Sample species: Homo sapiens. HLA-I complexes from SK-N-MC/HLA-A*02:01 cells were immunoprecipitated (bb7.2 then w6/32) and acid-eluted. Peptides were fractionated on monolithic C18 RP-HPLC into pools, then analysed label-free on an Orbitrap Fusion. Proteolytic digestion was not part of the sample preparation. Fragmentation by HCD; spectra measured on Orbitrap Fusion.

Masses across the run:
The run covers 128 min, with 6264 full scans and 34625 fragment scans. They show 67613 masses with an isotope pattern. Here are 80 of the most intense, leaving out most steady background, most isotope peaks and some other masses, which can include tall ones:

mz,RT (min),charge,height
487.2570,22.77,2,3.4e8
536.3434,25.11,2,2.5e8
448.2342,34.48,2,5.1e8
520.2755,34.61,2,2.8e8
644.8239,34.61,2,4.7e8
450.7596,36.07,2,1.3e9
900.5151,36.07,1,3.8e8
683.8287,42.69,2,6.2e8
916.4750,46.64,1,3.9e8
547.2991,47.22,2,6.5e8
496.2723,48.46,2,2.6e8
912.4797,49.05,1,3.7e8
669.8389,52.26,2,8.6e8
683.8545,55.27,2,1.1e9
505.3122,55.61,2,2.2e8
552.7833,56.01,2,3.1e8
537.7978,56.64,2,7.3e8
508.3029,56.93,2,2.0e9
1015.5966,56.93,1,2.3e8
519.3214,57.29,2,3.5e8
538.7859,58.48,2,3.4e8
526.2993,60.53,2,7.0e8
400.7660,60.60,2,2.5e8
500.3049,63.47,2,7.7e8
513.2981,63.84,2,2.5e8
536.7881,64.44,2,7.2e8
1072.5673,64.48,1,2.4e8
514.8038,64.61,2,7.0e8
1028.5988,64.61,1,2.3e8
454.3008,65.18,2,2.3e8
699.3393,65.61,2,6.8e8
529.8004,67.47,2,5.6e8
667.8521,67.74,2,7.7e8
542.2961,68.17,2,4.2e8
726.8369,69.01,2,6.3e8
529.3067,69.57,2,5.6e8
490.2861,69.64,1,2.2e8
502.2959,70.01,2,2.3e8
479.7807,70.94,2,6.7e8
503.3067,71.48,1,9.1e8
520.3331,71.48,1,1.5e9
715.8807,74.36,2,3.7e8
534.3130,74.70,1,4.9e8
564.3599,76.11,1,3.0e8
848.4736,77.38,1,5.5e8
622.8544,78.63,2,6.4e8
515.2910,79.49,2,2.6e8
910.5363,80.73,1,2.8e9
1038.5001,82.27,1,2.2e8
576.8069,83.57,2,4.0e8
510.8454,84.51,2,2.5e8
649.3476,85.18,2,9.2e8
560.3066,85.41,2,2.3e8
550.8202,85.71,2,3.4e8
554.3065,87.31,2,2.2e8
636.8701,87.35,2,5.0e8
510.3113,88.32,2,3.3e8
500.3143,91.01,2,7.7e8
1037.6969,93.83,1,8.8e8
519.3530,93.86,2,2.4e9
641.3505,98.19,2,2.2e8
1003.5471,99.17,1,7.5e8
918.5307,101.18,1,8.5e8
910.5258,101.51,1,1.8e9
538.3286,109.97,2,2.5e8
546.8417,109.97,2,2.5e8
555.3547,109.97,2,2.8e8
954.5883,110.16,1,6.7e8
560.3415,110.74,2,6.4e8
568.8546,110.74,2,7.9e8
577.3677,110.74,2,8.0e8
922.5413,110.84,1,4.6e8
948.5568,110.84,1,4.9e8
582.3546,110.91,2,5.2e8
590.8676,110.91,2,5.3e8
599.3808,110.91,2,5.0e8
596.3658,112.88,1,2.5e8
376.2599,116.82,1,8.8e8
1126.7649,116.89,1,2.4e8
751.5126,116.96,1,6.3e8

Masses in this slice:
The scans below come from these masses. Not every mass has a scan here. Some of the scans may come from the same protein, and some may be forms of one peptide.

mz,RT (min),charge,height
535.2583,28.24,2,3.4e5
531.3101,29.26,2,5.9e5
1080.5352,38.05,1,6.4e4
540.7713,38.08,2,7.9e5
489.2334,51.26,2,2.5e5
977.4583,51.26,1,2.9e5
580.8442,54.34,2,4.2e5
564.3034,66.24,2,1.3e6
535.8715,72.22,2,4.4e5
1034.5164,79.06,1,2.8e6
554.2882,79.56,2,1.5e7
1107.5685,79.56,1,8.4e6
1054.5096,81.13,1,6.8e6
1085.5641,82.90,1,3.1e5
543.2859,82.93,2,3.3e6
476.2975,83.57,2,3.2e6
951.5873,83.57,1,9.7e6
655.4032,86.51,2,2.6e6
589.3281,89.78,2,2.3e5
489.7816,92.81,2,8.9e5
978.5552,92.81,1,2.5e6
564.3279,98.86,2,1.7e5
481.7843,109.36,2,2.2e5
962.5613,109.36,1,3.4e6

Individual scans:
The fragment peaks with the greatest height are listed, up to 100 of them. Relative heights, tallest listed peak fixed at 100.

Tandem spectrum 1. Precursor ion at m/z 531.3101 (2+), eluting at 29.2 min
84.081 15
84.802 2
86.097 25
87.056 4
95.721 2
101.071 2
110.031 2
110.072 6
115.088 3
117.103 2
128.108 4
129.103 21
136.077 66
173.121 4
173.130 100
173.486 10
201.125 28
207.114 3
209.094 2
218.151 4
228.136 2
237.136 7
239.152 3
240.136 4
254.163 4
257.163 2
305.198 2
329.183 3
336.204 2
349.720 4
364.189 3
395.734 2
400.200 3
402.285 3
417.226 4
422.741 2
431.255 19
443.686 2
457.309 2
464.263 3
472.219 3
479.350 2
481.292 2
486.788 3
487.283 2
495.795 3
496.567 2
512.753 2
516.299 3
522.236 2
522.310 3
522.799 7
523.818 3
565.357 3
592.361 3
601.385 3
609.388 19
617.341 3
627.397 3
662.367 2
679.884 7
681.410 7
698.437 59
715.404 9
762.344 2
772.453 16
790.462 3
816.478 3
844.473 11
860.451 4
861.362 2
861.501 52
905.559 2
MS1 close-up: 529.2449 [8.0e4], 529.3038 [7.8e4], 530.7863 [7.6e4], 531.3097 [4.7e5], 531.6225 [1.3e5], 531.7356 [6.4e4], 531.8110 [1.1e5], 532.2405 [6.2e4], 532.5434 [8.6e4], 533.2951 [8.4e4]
Identified fragments: 84.081 = imm. K-NH3 | 86.097 = imm. L/I | 101.071 = imm. Q | 136.077 = imm. Y | 173.130 = a_2 | 201.125 = b_2 | 218.151 = y_2 | 228.136 = internal VQ | 254.163 = internal PR | 257.163 = internal QK | 329.183 = y_3-NH3 | 349.720 = y_6(2+) | 364.189 = b_3 | 417.226 = internal YPR | 422.741 = b_7(2+) | 431.255 = y_7(2+) | 481.292 = internal PRVQ | 486.788 = b_8(2+) | 516.299 = internal YPRV | 522.310 = p-H2O(2+) | 522.799 = p-NH3(2+) | 601.385 = y_5 | 609.388 = internal PRVQK | 617.341 = b_5 | 681.410 = y_6-NH3 | 698.437 = y_6 | 816.478 = a_7 | 844.473 = b_7 | 861.501 = y_7
Sequence: SIYPRVQKA
Reliability: very strong
Could also be: -

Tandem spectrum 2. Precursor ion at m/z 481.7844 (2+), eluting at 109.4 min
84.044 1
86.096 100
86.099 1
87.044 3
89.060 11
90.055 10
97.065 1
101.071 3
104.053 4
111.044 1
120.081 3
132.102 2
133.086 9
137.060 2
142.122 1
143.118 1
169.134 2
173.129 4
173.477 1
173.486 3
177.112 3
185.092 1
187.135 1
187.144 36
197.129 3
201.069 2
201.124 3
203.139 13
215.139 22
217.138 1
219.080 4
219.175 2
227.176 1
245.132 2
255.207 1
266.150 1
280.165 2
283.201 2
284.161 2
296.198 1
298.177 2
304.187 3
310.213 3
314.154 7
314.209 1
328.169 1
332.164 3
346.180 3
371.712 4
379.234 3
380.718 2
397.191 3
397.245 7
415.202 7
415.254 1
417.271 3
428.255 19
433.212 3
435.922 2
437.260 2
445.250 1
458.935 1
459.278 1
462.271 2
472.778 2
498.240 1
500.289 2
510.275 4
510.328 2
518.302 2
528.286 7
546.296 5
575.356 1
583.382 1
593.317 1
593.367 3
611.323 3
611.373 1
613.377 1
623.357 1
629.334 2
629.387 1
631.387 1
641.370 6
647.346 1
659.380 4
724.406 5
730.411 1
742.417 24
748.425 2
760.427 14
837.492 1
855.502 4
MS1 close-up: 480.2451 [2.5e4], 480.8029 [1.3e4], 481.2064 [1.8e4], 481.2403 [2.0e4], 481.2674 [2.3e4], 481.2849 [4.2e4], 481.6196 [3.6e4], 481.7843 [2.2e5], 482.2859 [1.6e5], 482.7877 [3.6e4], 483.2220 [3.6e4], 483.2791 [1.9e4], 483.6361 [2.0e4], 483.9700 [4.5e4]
Identified fragments: 86.096 = imm. L/I | 90.055 = y_1 | 104.053 = imm. M | 173.129 = internal SI-CO | 187.144 = a_2 | 197.129 = b_2-H2O | 201.069 = internal MS-H2O | 201.124 = internal SI | 203.139 = y_2 | 215.139 = b_2 | 217.138 = internal LM-CO | 219.080 = internal MS | 227.176 = internal IL | 245.132 = internal LM | 296.198 = internal SIL-H2O | 304.187 = y_3 | 314.154 = internal LMS-H2O | 314.209 = internal SIL | 328.169 = b_3-H2O | 332.164 = internal LMS | 346.180 = b_3 | 415.202 = b_4-H2O | 415.254 = internal SILT | 417.271 = y_4 | 433.212 = b_4 | 445.250 = internal LMSI | 472.778 = p-H2O(2+) | 518.302 = a_5 | 528.286 = b_5-H2O | 546.296 = b_5 | 631.387 = a_6 | 641.370 = b_6-H2O | 659.380 = b_6 | 730.411 = y_7-H2O | 742.417 = b_7-H2O | 748.425 = y_7 | 760.427 = b_7 | 855.502 = b_8-H2O
Sequence: TLMSILTIA
Reliability: very strong
Could also be: -

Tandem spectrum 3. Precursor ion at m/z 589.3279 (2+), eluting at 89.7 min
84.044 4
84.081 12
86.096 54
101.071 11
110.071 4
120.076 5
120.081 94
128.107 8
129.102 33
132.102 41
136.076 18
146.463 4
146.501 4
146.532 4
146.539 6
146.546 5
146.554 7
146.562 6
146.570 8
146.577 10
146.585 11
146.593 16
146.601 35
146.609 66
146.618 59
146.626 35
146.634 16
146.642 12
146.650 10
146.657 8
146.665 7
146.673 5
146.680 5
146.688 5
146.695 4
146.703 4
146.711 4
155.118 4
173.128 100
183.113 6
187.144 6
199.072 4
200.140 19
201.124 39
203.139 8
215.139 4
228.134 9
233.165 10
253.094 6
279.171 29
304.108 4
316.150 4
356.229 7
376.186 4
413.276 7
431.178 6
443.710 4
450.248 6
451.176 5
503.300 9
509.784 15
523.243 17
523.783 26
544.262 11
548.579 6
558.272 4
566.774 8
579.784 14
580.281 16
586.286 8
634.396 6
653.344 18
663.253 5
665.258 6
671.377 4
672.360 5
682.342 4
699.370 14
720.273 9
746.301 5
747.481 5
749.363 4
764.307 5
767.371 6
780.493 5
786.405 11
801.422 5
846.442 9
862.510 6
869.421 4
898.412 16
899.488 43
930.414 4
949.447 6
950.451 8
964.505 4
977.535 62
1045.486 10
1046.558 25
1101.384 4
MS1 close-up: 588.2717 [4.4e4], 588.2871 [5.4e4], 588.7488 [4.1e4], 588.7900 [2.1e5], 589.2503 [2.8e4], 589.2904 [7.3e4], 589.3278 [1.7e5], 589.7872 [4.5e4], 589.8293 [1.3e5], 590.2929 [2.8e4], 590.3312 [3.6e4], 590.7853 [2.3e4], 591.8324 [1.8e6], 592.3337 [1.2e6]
Identified fragments: 84.081 = imm. K-NH3 | 86.096 = imm. L/I | 120.081 = imm. F | 132.102 = y_1 | 173.128 = a_2 | 183.113 = b_2-H2O | 200.140 = internal NL-CO | 201.124 = b_2 | 228.134 = internal NL | 279.171 = y_2 | 316.150 = b_3 | 356.229 = internal LKN | 431.178 = b_4 | 450.248 = b_8(2+) | 503.300 = internal KNLF | 523.783 = b_9(2+) | 544.262 = b_5 | 634.396 = y_5 | 672.360 = b_6 | 747.481 = y_6 | 786.405 = b_7 | 862.510 = y_7 | 899.488 = b_8 | 977.535 = y_8 | 1046.558 = b_9
Sequence: TVDDLKNLFI
Reliability: very strong
Could also be: -

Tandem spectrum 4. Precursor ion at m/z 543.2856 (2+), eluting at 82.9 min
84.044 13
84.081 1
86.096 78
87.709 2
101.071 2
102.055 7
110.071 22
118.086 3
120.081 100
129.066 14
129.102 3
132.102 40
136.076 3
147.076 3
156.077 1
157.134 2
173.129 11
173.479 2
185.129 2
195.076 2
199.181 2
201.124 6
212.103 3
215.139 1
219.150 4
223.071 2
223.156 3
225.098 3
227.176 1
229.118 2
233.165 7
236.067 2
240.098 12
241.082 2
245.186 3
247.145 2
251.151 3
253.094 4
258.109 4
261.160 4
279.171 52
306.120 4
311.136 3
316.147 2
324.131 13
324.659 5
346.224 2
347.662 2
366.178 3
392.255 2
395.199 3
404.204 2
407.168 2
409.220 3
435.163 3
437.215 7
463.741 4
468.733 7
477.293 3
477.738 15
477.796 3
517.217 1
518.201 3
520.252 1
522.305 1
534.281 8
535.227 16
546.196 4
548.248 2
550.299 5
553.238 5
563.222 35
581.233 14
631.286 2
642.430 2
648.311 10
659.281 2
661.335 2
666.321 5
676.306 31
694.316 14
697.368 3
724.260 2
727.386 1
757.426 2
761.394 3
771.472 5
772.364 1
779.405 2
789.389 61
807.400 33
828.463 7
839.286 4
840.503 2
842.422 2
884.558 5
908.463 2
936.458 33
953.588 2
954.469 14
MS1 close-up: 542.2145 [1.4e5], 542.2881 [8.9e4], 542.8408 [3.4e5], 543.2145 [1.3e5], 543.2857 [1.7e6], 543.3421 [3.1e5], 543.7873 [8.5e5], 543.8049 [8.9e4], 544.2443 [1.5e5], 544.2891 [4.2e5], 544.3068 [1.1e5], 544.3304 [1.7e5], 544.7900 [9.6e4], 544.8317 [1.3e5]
Identified fragments: 84.044 = imm. E-H2O | 86.096 = imm. L/I | 101.071 = imm. Q | 102.055 = a_1 | 110.071 = imm. H | 120.081 = imm. F | 132.102 = y_1 | 199.181 = internal IL-CO | 223.156 = internal HI-CO | 225.098 = internal DH-CO | 227.176 = internal IL | 240.098 = b_2-H2O | 241.082 = b_2-NH3 | 251.151 = internal HI | 253.094 = internal DH | 258.109 = b_2 | 261.160 = y_2-H2O | 279.171 = y_2 | 311.136 = b_3-H2O | 324.131 = internal ADH | 347.662 = b_6(2+) | 366.178 = internal DHI | 392.255 = y_3 | 395.199 = b_7-H2O(2+) | 404.204 = b_7(2+) | 437.215 = internal ADHI | 468.733 = b_8-H2O(2+) | 477.738 = b_8(2+) | 534.281 = p-H2O(2+) | 553.238 = a_5 | 563.222 = b_5-H2O | 581.233 = b_5 | 666.321 = a_6 | 676.306 = b_6-H2O | 694.316 = b_6 | 757.426 = y_6 | 779.405 = a_7 | 789.389 = b_7-H2O | 807.400 = b_7 | 828.463 = y_7 | 936.458 = b_8-H2O | 954.469 = b_8
Sequence: EQADHILFL
Reliability: strong
Could also be: -

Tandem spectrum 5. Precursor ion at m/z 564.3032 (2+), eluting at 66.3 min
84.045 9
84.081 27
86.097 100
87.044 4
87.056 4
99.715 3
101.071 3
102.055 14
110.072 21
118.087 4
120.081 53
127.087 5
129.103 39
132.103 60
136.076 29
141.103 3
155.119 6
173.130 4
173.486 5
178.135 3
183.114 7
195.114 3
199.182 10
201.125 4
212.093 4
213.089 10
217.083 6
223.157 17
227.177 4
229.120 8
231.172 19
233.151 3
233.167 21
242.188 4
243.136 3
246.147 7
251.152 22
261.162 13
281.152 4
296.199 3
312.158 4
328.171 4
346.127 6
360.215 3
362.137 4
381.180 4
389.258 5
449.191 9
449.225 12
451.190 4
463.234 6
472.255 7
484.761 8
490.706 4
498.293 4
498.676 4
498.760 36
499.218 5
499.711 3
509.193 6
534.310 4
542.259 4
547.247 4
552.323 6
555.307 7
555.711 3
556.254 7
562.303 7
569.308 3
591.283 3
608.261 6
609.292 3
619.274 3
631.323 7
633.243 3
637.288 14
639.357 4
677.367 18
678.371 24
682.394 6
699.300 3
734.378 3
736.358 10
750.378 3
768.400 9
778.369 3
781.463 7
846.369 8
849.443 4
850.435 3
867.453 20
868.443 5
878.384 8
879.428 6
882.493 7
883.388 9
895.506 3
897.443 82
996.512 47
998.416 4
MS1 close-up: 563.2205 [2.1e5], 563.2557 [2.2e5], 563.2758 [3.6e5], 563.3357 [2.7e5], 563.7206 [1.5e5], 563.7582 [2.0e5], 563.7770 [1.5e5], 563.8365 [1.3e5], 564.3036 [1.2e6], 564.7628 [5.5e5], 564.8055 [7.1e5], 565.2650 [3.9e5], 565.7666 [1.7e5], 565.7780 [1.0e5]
Identified fragments: 84.045 = imm. E-H2O | 84.081 = imm. K-NH3 | 86.097 = imm. L/I | 102.055 = imm. E | 120.081 = imm. F | 132.103 = y_1 | 136.076 = imm. Y | 201.125 = internal EV-CO | 217.083 = internal SE | 229.120 = internal EV | 231.172 = y_2 | 233.167 = a_2 | 242.188 = internal LK | 261.162 = b_2 | 346.127 = internal SEE | 360.215 = y_3 | 389.258 = b_3 | 449.225 = b_7(2+) | 498.760 = b_8(2+) | 509.193 = internal YSEE | 534.310 = b_4-H2O | 552.323 = b_4 | 555.307 = p-H2O(2+) | 639.357 = b_5 | 768.400 = b_6 | 849.443 = y_7-H2O | 867.453 = y_7 | 879.428 = b_7-H2O | 897.443 = b_7 | 996.512 = b_8
Sequence: FLKYSEEVL
Reliability: very strong
Could also be: -

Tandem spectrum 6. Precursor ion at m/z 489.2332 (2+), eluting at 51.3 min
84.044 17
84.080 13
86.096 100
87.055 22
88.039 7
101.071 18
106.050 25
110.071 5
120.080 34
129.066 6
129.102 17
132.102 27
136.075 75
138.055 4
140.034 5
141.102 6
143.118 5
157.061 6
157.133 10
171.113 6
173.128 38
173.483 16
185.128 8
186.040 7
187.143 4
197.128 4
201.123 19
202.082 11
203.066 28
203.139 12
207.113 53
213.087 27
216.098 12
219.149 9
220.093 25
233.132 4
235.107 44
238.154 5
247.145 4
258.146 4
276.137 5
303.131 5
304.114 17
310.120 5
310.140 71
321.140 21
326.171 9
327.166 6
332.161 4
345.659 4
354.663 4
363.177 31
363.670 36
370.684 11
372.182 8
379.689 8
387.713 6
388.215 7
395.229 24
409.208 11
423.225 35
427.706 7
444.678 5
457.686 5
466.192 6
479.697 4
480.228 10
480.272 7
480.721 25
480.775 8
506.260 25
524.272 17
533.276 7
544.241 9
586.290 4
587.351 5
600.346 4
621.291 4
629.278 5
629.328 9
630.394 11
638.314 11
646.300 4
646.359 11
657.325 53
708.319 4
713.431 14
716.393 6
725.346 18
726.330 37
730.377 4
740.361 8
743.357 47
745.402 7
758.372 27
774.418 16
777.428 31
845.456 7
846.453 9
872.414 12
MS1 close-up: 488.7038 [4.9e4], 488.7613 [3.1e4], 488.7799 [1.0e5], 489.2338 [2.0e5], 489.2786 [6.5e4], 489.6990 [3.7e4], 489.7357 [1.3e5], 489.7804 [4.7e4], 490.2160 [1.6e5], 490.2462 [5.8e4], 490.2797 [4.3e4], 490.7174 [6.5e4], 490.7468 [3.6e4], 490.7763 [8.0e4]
Identified fragments: 86.096 = imm. L/I | 87.055 = imm. N | 88.039 = y_1-H2O | 106.050 = y_1 | 136.075 = imm. Y | 202.082 = y_2-H2O | 203.066 = y_2-NH3 | 207.113 = a_2 | 213.087 = internal PD | 216.098 = internal TN | 220.093 = y_2 | 235.107 = b_2 | 303.131 = y_3-H2O | 304.114 = y_3-NH3 | 310.140 = internal PPD | 321.140 = y_3 | 326.171 = internal PDI | 332.161 = b_3 | 423.225 = internal PPDI | 480.228 = p-H2O(2+) | 480.721 = p-NH3(2+) | 524.272 = internal PPDIT | 544.241 = b_5 | 629.278 = y_6-NH3 | 629.328 = a_6 | 638.314 = internal PPDITN | 646.300 = y_6 | 657.325 = b_6 | 725.346 = y_7-H2O | 726.330 = y_7-NH3 | 730.377 = a_7 | 740.361 = b_7-H2O | 743.357 = y_7 | 758.372 = b_7 | 872.414 = b_8
Sequence: YAPPDITNS
Reliability: strong
Could also be: -

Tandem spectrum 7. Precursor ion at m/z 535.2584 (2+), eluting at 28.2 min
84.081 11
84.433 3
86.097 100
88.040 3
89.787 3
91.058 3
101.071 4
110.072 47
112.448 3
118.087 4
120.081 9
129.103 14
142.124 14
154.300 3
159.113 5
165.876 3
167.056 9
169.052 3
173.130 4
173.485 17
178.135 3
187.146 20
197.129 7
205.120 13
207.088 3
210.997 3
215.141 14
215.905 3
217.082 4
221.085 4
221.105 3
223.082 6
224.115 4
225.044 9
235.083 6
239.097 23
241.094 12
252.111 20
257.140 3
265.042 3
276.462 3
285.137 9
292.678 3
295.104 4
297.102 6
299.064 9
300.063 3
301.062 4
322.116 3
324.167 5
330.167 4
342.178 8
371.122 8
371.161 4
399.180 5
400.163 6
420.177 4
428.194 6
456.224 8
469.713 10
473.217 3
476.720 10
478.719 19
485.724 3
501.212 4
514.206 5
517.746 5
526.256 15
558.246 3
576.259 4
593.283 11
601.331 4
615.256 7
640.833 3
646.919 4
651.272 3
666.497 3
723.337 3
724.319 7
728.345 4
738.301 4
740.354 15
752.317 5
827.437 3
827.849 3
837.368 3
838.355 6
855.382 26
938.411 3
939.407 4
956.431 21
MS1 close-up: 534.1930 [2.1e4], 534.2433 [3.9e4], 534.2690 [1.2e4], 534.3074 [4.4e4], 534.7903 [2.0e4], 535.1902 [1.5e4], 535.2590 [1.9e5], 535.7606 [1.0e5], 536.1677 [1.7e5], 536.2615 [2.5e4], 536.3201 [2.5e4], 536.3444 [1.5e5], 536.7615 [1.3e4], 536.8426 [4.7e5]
Identified fragments: 86.097 = imm. L/I | 88.040 = imm. D | 110.072 = imm. H | 118.087 = y_1 | 120.081 = imm. F | 187.146 = a_2 | 197.129 = b_2-H2O | 205.120 = y_2 | 215.141 = b_2 | 217.082 = internal TD | 224.115 = internal HN-CO | 252.111 = internal HN | 257.140 = internal FH-CO | 285.137 = internal FH | 324.167 = y_3-H2O | 330.167 = b_3 | 342.178 = y_3 | 399.180 = internal FHN | 400.163 = internal DFH | 428.194 = y_7(2+) | 456.224 = y_4 | 469.713 = y_8-H2O(2+) | 476.720 = b_8(2+) | 478.719 = y_8(2+) | 501.212 = internal TDFH | 514.206 = internal DFHN | 526.256 = p-H2O(2+) | 576.259 = y_5-NH3 | 593.283 = y_5 | 728.345 = b_6 | 740.354 = y_6 | 837.368 = y_7-H2O | 838.355 = y_7-NH3 | 855.382 = y_7 | 938.411 = y_8-H2O | 939.407 = y_8-NH3 | 956.431 = y_8
Sequence: ITDFHNHSV
Reliability: very strong
Could also be: -

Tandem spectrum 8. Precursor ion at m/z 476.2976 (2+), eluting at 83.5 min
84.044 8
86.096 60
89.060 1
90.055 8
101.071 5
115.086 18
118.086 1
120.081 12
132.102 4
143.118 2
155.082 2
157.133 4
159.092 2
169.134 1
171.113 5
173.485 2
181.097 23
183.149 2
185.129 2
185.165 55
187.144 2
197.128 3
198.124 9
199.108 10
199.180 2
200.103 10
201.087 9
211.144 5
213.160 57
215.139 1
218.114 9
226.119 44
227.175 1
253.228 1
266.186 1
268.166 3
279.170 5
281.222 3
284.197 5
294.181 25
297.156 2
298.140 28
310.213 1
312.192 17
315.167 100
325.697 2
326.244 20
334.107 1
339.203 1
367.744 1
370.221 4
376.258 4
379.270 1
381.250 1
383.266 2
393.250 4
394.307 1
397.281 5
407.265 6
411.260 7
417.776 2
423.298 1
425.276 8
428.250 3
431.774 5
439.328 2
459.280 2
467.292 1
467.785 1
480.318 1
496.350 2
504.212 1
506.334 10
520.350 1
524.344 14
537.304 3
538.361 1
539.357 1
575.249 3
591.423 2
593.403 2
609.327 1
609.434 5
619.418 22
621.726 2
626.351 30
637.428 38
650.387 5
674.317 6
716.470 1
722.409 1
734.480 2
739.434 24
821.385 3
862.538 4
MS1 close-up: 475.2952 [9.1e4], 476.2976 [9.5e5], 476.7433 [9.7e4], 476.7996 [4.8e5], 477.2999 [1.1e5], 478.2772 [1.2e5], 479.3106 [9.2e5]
Identified fragments: 84.044 = imm. Q-NH3 | 86.096 = imm. L/I | 90.055 = y_1 | 101.071 = imm. Q | 171.113 = internal PT-CO | 181.097 = internal PT-H2O | 183.149 = internal LP-CO | 185.165 = a_2 | 187.144 = internal TI-CO | 197.128 = internal TI-H2O | 198.124 = internal PQ-CO | 199.108 = internal PT | 199.180 = internal IL-CO | 200.103 = y_2-H2O | 201.087 = y_2-NH3 | 211.144 = internal LP | 213.160 = b_2 | 215.139 = internal TI | 218.114 = y_2 | 226.119 = internal PQ | 227.175 = internal IL | 294.181 = internal LPT-H2O | 297.156 = y_3-H2O | 298.140 = y_3-NH3 | 312.192 = internal LPT | 315.167 = y_3 | 326.244 = b_3 | 339.203 = internal IPQ | 423.298 = b_4 | 425.276 = internal ILPT | 428.250 = y_4 | 467.292 = p-H2O(2+) | 467.785 = p-NH3(2+) | 496.350 = a_5 | 506.334 = b_5-H2O | 524.344 = b_5 | 537.304 = internal PTIPQ | 609.327 = y_6-NH3 | 609.434 = a_6 | 619.418 = b_6-H2O | 626.351 = y_6 | 637.428 = b_6 | 716.470 = b_7-H2O | 722.409 = y_7-NH3 | 734.480 = b_7 | 739.434 = y_7 | 862.538 = b_8
Sequence: VILPTIPQA
Reliability: very strong
Could also be: -

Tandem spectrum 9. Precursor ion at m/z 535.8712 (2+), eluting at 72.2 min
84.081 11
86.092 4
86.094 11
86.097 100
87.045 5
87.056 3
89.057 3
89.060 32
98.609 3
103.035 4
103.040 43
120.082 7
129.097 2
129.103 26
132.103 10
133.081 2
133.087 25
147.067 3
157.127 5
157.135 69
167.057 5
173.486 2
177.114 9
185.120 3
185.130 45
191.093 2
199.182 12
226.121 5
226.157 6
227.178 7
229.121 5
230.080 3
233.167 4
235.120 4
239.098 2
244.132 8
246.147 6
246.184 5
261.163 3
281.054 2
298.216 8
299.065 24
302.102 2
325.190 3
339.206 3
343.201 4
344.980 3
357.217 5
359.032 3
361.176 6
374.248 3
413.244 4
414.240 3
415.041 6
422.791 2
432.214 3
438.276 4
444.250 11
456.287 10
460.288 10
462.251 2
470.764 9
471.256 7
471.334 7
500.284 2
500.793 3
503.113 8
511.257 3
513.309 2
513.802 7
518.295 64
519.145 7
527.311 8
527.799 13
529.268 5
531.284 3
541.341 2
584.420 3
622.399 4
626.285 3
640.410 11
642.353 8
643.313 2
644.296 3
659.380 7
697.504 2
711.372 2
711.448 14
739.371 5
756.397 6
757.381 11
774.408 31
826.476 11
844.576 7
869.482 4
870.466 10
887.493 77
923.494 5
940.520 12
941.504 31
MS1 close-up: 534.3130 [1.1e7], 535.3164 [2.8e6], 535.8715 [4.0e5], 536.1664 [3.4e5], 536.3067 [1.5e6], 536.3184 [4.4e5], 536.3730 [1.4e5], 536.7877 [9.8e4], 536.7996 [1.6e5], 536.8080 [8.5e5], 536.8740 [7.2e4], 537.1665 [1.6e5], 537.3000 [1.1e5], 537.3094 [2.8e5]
Identified fragments: 84.081 = imm. K-NH3 | 86.097 = imm. L/I | 120.082 = imm. F | 199.182 = a_2 | 227.178 = b_2 | 246.184 = y_2 | 374.248 = b_3 | 422.791 = y_7(2+) | 471.334 = y_4 | 584.420 = y_5 | 697.504 = y_6 | 844.576 = y_7
Sequence: LLFLLPKKV
Reliability: strong
Could also be: -
Another precursor seems to contribute: ALLDKVADNL (2+, m/z 536.31): 132.103 = y_1 | 185.130 = b_2 | 246.147 = y_2 | 298.216 = b_3 | 361.176 = y_3 | 413.244 = b_4 | 432.214 = y_4 | 531.284 = y_5 | 541.341 = b_5 | 640.410 = b_6 | 659.380 = y_6 | 711.448 = b_7 | 774.408 = y_7 | 826.476 = b_8 | 887.493 = y_8 | 940.520 = b_9

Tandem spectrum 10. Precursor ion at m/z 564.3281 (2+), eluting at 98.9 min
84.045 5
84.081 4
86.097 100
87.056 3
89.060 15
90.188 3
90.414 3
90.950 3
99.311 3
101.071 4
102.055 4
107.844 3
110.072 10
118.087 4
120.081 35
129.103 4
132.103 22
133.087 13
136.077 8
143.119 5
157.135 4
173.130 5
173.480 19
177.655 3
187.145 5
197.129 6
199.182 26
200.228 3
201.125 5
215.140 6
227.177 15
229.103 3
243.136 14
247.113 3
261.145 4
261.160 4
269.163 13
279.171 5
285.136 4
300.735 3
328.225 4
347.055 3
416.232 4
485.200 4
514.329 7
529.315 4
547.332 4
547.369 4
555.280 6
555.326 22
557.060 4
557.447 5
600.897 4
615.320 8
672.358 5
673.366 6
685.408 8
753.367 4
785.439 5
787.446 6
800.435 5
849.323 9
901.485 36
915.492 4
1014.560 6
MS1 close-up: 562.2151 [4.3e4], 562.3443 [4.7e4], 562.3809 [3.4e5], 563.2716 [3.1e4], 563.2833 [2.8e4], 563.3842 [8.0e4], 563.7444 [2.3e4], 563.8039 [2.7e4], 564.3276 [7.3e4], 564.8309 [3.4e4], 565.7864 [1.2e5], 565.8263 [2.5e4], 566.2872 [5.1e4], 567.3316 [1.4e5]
Identified fragments: 86.097 = imm. L/I | 110.072 = imm. H | 120.081 = imm. F | 132.103 = y_1 | 187.145 = internal LT-CO | 197.129 = internal LT-H2O | 199.182 = a_2 | 215.140 = internal LT | 227.177 = b_2 | 261.160 = internal LF | 269.163 = y_2 | 285.136 = internal FH | 328.225 = b_3 | 416.232 = y_3 | 529.315 = y_4 | 555.326 = p-H2O(2+) | 685.408 = y_6 | 800.435 = y_7 | 901.485 = y_8 | 1014.560 = y_9
Sequence: LLTDGVLFHL
Reliability: very strong
Could also be: -

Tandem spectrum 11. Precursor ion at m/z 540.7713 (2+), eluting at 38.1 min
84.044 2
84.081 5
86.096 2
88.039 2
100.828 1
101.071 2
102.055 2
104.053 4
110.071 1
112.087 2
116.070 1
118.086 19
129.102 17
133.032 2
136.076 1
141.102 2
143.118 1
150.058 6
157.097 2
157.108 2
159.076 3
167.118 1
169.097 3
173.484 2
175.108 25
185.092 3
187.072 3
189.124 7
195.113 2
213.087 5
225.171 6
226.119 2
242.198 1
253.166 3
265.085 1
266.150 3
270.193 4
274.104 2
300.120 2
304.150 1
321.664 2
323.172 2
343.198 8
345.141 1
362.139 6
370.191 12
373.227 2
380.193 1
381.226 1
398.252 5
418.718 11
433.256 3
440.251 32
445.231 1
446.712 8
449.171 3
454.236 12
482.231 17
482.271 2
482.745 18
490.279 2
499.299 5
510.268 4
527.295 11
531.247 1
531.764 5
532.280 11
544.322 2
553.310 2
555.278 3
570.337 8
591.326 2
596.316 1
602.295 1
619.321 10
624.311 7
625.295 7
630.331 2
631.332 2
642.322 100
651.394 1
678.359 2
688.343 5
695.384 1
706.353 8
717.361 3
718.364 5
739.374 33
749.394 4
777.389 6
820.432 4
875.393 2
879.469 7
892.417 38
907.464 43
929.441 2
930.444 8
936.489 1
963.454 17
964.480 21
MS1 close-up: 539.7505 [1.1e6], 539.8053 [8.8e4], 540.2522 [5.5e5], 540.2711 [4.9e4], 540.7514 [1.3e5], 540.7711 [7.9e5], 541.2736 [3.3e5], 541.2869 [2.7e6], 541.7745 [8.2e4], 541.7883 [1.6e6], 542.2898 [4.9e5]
Identified fragments: 84.044 = imm. E-H2O | 86.096 = imm. L/I | 88.039 = imm. D | 102.055 = imm. E | 112.087 = imm. R-NH3 | 118.086 = y_1 | 136.076 = imm. Y | 189.124 = y_2 | 242.198 = a_2 | 253.166 = b_2-NH3 | 270.193 = b_2 | 274.104 = internal GES | 304.150 = y_3 | 345.141 = internal GESA | 380.193 = b_7-H2O(2+) | 433.256 = b_3 | 446.712 = b_8(2+) | 482.231 = b_9(2+) | 490.279 = b_4 | 531.764 = p-H2O(2+) | 591.326 = a_5 | 602.295 = b_5-NH3 | 619.321 = b_5 | 678.359 = a_6 | 688.343 = b_6-H2O | 706.353 = b_6 | 749.394 = a_7 | 777.389 = b_7 | 875.393 = b_8-NH3 | 892.417 = b_8 | 963.454 = b_9
Sequence: RIYGESADAV
Reliability: very strong
Could also be: -
Another precursor seems to contribute: RLQEDPPAGV (2+, m/z 541.29): 175.108 = y_2 | 343.198 = y_4 | 398.252 = b_3 | 440.251 = y_5 | 527.295 = b_4 | 555.278 = y_6 | 642.322 = b_5 | 739.374 = b_6 | 907.464 = b_8 | 964.480 = b_9

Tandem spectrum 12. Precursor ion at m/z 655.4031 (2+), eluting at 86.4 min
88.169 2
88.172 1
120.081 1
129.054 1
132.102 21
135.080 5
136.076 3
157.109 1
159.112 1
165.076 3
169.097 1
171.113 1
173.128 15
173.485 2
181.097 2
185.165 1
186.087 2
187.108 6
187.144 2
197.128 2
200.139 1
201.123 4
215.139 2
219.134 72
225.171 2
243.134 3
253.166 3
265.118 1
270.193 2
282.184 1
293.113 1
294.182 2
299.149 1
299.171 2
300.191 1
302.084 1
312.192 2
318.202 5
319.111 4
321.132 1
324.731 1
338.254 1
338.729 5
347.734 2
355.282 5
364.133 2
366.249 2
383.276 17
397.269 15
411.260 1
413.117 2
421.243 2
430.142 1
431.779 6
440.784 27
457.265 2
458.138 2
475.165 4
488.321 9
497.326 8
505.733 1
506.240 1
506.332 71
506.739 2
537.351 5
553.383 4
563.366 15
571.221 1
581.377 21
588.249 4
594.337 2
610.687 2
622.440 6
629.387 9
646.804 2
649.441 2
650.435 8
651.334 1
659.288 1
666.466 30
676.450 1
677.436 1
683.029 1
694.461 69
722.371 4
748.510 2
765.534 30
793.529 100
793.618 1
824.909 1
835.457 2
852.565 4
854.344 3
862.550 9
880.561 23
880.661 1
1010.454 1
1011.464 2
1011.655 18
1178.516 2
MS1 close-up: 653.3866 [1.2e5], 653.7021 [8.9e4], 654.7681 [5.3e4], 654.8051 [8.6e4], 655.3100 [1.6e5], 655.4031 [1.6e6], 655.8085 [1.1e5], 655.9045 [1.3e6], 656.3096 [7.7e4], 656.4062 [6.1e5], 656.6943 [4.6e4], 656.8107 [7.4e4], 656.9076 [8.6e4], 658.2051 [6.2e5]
Identified fragments: none made
Sequence: no confident match

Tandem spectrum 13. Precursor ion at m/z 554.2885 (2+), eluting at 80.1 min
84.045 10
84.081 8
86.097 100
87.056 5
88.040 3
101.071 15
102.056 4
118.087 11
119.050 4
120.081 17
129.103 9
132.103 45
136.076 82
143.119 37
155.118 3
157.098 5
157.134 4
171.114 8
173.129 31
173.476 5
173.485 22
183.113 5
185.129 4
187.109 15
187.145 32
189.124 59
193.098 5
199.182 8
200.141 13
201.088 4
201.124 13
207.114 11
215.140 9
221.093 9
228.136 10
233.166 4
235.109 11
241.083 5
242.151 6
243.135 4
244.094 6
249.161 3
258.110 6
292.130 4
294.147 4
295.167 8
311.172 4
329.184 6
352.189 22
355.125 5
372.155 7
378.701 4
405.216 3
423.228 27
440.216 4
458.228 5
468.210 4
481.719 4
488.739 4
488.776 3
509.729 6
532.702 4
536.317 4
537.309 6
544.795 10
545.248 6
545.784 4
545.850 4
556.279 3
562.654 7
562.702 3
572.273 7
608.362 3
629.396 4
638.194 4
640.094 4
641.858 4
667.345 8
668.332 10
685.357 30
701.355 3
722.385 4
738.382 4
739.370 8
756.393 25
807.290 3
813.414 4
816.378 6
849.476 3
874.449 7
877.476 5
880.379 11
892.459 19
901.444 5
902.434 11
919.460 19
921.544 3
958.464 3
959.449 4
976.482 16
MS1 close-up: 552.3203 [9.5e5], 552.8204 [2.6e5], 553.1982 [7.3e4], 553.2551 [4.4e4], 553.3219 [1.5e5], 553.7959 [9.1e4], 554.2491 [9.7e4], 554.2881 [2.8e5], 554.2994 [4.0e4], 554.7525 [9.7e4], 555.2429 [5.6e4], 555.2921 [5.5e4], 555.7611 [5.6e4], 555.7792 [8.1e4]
Identified fragments: 84.045 = imm. E-H2O | 86.097 = imm. L/I | 87.056 = imm. N | 101.071 = imm. Q | 102.056 = imm. E | 132.103 = y_1 | 136.076 = imm. Y | 157.134 = internal IA-CO | 171.114 = y_2-H2O | 173.129 = a_2 | 183.113 = b_2-H2O | 185.129 = internal IA | 189.124 = y_2 | 193.098 = internal YG-CO | 200.141 = internal NI-CO | 201.124 = b_2 | 207.114 = internal AY-CO | 221.093 = internal YG | 228.136 = internal NI | 235.109 = internal AY | 242.151 = internal LQ | 244.094 = internal EN | 258.110 = internal QE | 292.130 = internal AYG | 311.172 = b_3-H2O | 329.184 = b_3 | 352.189 = y_3 | 372.155 = internal QEN | 405.216 = y_4-H2O | 423.228 = y_4 | 440.216 = b_4-H2O | 458.228 = b_4 | 536.317 = y_5 | 545.784 = p-NH3(2+) | 572.273 = b_5 | 667.345 = b_6-H2O | 668.332 = b_6-NH3 | 685.357 = b_6 | 738.382 = b_7-H2O | 739.370 = b_7-NH3 | 756.393 = b_7 | 901.444 = b_8-H2O | 902.434 = b_8-NH3 | 919.460 = b_8 | 958.464 = b_9-H2O | 959.449 = b_9-NH3 | 976.482 = b_9
Sequence: SLQENIAYGL
Reliability: very strong
Could also be: -

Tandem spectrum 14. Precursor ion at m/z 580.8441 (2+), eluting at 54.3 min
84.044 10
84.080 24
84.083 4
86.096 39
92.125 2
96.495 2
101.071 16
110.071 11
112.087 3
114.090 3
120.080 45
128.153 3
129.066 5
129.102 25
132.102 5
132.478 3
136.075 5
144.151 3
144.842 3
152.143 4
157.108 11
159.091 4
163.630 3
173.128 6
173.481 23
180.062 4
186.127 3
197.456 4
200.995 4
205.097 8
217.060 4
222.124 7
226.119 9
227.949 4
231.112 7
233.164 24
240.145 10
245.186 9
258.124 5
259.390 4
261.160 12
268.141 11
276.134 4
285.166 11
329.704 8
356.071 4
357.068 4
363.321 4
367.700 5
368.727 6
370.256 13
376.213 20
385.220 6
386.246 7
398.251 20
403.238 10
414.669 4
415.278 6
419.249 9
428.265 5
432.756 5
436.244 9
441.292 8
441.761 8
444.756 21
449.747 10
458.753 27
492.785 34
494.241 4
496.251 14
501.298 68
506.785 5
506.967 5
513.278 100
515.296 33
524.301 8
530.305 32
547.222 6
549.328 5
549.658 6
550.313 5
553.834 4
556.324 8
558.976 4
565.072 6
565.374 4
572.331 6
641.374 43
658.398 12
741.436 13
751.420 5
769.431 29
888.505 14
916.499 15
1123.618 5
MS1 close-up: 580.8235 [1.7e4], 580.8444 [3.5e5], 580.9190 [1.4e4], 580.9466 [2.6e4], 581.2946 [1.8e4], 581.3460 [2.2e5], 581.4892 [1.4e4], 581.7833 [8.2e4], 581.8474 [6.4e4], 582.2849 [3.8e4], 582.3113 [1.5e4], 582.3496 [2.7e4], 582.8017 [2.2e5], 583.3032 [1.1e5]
Identified fragments: 84.044 = imm. Q-NH3 | 84.080 = imm. K-NH3 | 86.096 = imm. L/I | 101.071 = imm. Q | 112.087 = imm. R-NH3 | 114.090 = y_1-H2O | 120.080 = imm. F | 132.102 = y_1 | 233.164 = internal FL-CO | 245.186 = y_2 | 261.160 = internal FL | 268.141 = b_2-NH3 | 276.134 = internal QF | 285.166 = b_2 | 370.256 = a_3 | 376.213 = b_6-H2O(2+) | 385.220 = b_6(2+) | 398.251 = b_3 | 449.747 = b_7-H2O(2+) | 458.753 = b_7(2+) | 496.251 = b_4-NH3 | 506.785 = b_8-NH3(2+) | 513.278 = b_4 | 515.296 = b_8(2+) | 572.331 = p-NH3(2+) | 641.374 = b_5 | 741.436 = a_6 | 751.420 = b_6-H2O | 769.431 = b_6 | 888.505 = a_7 | 916.499 = b_7
Sequence: RQIDKQFLI
Reliability: very strong
Could also be: -

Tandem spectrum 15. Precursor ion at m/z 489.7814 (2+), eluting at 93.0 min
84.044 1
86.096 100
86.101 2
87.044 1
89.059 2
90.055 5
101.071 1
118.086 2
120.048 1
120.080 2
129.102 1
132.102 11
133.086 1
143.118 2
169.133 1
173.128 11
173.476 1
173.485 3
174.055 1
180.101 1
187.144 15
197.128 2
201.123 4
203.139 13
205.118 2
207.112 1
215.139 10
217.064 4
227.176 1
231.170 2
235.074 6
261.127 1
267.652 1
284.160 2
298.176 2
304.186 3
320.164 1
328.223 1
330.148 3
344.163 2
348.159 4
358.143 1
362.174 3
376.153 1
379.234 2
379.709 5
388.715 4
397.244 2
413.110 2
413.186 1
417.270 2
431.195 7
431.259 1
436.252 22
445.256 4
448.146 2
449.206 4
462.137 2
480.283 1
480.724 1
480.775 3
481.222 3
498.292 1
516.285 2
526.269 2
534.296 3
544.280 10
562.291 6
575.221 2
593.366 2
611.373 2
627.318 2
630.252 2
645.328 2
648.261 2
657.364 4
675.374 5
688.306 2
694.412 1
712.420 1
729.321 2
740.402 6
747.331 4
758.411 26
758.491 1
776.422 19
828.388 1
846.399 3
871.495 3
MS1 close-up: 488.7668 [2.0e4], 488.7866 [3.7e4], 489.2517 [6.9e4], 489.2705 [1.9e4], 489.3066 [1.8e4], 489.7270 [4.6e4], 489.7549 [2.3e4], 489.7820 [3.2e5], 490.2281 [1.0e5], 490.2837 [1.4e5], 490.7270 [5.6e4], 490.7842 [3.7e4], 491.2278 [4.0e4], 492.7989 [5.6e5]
Against scan 2, this peptide measures about 15.99 Da heavier. Shared peaks include scan 2's b_2, y_1, y_2, y_3 and y_4. Shifted by that mass: scan 2's b_3 to 362.174, b_4 to 449.206, b_5 to 562.291, b_6 to 675.374, b_7 to 776.422.
Identified fragments: 86.096 = imm. L/I | 90.055 = y_1 | 173.128 = internal SI-CO | 187.144 = a_2 | 197.128 = b_2-H2O | 201.123 = internal SI | 203.139 = y_2 | 215.139 = b_2 | 217.064 = internal M[Oxidation]S-H2O | 227.176 = internal IL | 235.074 = internal M[Oxidation]S | 261.127 = internal LM[Oxidation] | 298.176 = b_3-CH4SO | 304.186 = y_3 | 328.223 = internal ILT | 330.148 = internal LM[Oxidation]S-H2O | 344.163 = b_3-H2O | 348.159 = internal LM[Oxidation]S | 362.174 = b_3 | 417.270 = y_4 | 431.195 = b_4-H2O | 449.206 = b_4 | 480.775 = p-H2O(2+) | 498.292 = b_5-CH4SO | 534.296 = a_5 | 544.280 = b_5-H2O | 562.291 = b_5 | 611.373 = b_6-CH4SO | 657.364 = b_6-H2O | 675.374 = b_6 | 712.420 = b_7-CH4SO | 758.411 = b_7-H2O | 776.422 = b_7 | 871.495 = b_8-H2O
Sequence: TLM[Oxidation]SILTIA
Reliability: very strong
Could also be: -

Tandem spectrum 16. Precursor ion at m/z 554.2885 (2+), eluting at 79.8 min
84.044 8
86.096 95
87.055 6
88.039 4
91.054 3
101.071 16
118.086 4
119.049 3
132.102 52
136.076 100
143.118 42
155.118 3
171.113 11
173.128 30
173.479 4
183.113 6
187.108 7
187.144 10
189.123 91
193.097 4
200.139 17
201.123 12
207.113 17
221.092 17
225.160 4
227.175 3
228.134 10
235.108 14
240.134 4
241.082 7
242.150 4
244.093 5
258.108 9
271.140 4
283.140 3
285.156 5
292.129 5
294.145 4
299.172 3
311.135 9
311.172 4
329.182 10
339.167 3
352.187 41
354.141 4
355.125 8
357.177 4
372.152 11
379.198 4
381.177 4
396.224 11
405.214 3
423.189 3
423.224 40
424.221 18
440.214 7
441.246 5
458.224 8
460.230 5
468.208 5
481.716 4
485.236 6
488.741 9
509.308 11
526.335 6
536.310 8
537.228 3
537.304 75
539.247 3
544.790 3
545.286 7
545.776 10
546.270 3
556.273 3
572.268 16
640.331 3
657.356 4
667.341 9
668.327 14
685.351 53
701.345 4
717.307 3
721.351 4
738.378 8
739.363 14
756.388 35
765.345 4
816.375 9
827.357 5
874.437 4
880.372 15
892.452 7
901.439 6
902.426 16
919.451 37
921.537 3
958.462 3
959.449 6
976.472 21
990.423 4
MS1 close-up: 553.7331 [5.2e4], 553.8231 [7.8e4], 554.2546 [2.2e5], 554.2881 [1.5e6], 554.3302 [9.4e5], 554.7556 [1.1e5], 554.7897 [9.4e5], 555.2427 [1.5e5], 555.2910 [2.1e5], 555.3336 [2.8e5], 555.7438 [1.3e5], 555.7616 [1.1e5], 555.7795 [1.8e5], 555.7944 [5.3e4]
The same precursor as scan 13 and at about the same time. Recurring here: scan 13's b_7, b_8, b_9, y_1, y_2, y_3, y_4 and y_5.
Identified fragments: 84.044 = imm. E-H2O | 86.096 = imm. L/I | 87.055 = imm. N | 101.071 = imm. Q | 132.102 = y_1 | 136.076 = imm. Y | 171.113 = y_2-H2O | 173.128 = a_2 | 183.113 = b_2-H2O | 189.123 = y_2 | 193.097 = internal YG-CO | 200.139 = internal NI-CO | 201.123 = b_2 | 207.113 = internal AY-CO | 221.092 = internal YG | 228.134 = internal NI | 235.108 = internal AY | 242.150 = internal LQ | 244.093 = internal EN | 258.108 = internal QE | 292.129 = internal AYG | 299.172 = internal NIA | 311.172 = b_3-H2O | 329.182 = b_3 | 339.167 = internal ENI-H2O | 352.187 = y_3 | 354.141 = internal QEN-H2O | 357.177 = internal ENI | 372.152 = internal QEN | 405.214 = y_4-H2O | 423.224 = y_4 | 440.214 = b_4-H2O | 458.224 = b_4 | 485.236 = internal LQEN | 536.310 = y_5 | 545.286 = p-H2O(2+) | 545.776 = p-NH3(2+) | 572.268 = b_5 | 657.356 = a_6 | 667.341 = b_6-H2O | 668.327 = b_6-NH3 | 685.351 = b_6 | 738.378 = b_7-H2O | 739.363 = b_7-NH3 | 756.388 = b_7 | 901.439 = b_8-H2O | 902.426 = b_8-NH3 | 919.451 = b_8 | 958.462 = b_9-H2O | 959.449 = b_9-NH3 | 976.472 = b_9
Sequence: SLQENIAYGL
Reliability: very strong
Could also be: -

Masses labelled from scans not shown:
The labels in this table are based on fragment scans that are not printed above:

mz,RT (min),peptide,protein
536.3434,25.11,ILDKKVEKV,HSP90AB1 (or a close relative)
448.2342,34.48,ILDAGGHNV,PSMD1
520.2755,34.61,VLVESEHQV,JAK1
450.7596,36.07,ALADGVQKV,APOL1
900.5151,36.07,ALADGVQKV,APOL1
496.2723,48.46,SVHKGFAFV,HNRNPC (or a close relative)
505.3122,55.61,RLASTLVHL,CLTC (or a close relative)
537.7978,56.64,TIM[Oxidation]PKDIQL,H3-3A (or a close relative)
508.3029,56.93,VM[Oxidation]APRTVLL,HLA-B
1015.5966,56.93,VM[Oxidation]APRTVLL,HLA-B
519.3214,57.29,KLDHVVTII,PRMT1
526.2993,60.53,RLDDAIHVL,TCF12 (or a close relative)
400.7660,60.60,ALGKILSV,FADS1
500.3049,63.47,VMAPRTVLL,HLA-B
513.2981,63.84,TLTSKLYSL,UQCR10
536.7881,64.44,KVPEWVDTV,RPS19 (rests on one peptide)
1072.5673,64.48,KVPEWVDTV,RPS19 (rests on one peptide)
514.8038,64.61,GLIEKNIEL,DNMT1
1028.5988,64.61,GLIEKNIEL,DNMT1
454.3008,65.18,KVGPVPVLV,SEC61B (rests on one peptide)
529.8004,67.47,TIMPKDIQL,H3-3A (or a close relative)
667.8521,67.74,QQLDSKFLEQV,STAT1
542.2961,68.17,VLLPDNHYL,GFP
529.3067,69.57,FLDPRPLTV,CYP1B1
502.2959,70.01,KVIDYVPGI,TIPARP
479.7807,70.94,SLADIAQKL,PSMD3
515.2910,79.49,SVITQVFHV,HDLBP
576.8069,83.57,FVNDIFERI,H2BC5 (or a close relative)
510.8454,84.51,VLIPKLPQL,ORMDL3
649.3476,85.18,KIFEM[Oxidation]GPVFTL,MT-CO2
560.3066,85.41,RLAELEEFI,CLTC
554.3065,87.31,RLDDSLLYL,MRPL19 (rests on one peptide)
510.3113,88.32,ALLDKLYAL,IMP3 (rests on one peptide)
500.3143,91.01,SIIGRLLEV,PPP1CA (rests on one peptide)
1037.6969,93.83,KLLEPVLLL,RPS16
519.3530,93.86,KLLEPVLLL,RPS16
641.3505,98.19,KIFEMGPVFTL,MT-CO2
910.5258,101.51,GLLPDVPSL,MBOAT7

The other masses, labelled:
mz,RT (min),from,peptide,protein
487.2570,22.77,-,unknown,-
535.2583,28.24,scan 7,ITDFHNHSV,TRIM2
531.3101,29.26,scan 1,SIYPRVQKA,TAP1
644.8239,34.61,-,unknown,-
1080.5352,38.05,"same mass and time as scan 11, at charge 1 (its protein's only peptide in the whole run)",RIYGESADAV,FXR1 (rests on one peptide)
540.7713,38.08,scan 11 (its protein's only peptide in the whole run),RIYGESADAV,FXR1 (rests on one peptide)
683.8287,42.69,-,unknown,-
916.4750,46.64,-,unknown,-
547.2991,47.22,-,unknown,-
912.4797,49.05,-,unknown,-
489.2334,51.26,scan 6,YAPPDITNS,DLG1
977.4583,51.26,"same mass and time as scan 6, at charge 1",YAPPDITNS,DLG1
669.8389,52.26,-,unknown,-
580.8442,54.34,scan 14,RQIDKQFLI,TRIM2
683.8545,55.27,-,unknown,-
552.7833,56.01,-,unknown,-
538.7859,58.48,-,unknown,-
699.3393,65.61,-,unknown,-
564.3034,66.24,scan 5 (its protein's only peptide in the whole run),FLKYSEEVL,THOC1 (rests on one peptide)
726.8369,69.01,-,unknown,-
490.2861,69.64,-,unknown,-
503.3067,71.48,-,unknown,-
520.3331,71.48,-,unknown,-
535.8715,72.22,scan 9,LLFLLPKKV,TAP1
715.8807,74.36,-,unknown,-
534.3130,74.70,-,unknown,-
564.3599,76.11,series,"probably an ethoxylated polymer, one of a series 44.026 Da apart in neutral mass",-
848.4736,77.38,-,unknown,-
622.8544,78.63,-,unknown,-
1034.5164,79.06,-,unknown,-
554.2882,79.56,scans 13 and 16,SLQENIAYGL,TAP1
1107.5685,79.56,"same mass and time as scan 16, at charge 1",SLQENIAYGL,TAP1
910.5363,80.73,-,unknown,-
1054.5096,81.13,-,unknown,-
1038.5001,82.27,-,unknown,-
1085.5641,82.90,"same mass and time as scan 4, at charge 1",EQADHILFL,TAP1
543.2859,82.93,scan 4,EQADHILFL,TAP1
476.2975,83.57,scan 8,VILPTIPQA,DLG1
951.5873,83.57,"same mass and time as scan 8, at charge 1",VILPTIPQA,DLG1
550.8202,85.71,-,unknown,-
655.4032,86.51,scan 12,unknown,-
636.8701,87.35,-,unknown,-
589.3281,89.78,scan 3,TVDDLKNLFI,PTBP3
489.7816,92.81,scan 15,TLM[Oxidation]SILTIA,TAP1
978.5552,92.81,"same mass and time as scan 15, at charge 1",TLM[Oxidation]SILTIA,TAP1
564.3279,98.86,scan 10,LLTDGVLFHL,SLC35E2B
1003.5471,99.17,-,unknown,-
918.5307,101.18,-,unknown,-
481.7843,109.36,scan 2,TLMSILTIA,TAP1
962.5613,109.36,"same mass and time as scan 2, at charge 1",TLMSILTIA,TAP1
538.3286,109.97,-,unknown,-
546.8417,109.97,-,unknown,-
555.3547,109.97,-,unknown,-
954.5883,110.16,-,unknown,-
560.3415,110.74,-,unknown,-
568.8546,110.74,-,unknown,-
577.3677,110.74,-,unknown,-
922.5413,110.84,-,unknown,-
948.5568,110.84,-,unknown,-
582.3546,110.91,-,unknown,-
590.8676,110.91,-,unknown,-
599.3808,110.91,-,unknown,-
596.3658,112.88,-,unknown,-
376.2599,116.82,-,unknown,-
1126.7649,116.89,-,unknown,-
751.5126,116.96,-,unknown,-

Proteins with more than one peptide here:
- Scans 1, 2, 4, 9, 13, 15 and 16: 5 peptides of Antigen peptide transporter 1 (TAP1, Q03518). These scans cover residues 229-237, 337-345, 463-471, 594-603 and 707-715 of its 748 residues.
- Scans 6 and 8: 2 peptides of Disks large homolog 1 (DLG1, Q12959). These scans cover residues 187-195 and 414-422 of its 904 residues.
- Scans 7 and 14: 2 peptides of Tripartite motif-containing protein 2 (TRIM2, Q9C040). These scans cover residues 14-22 and 638-646 of its 744 residues.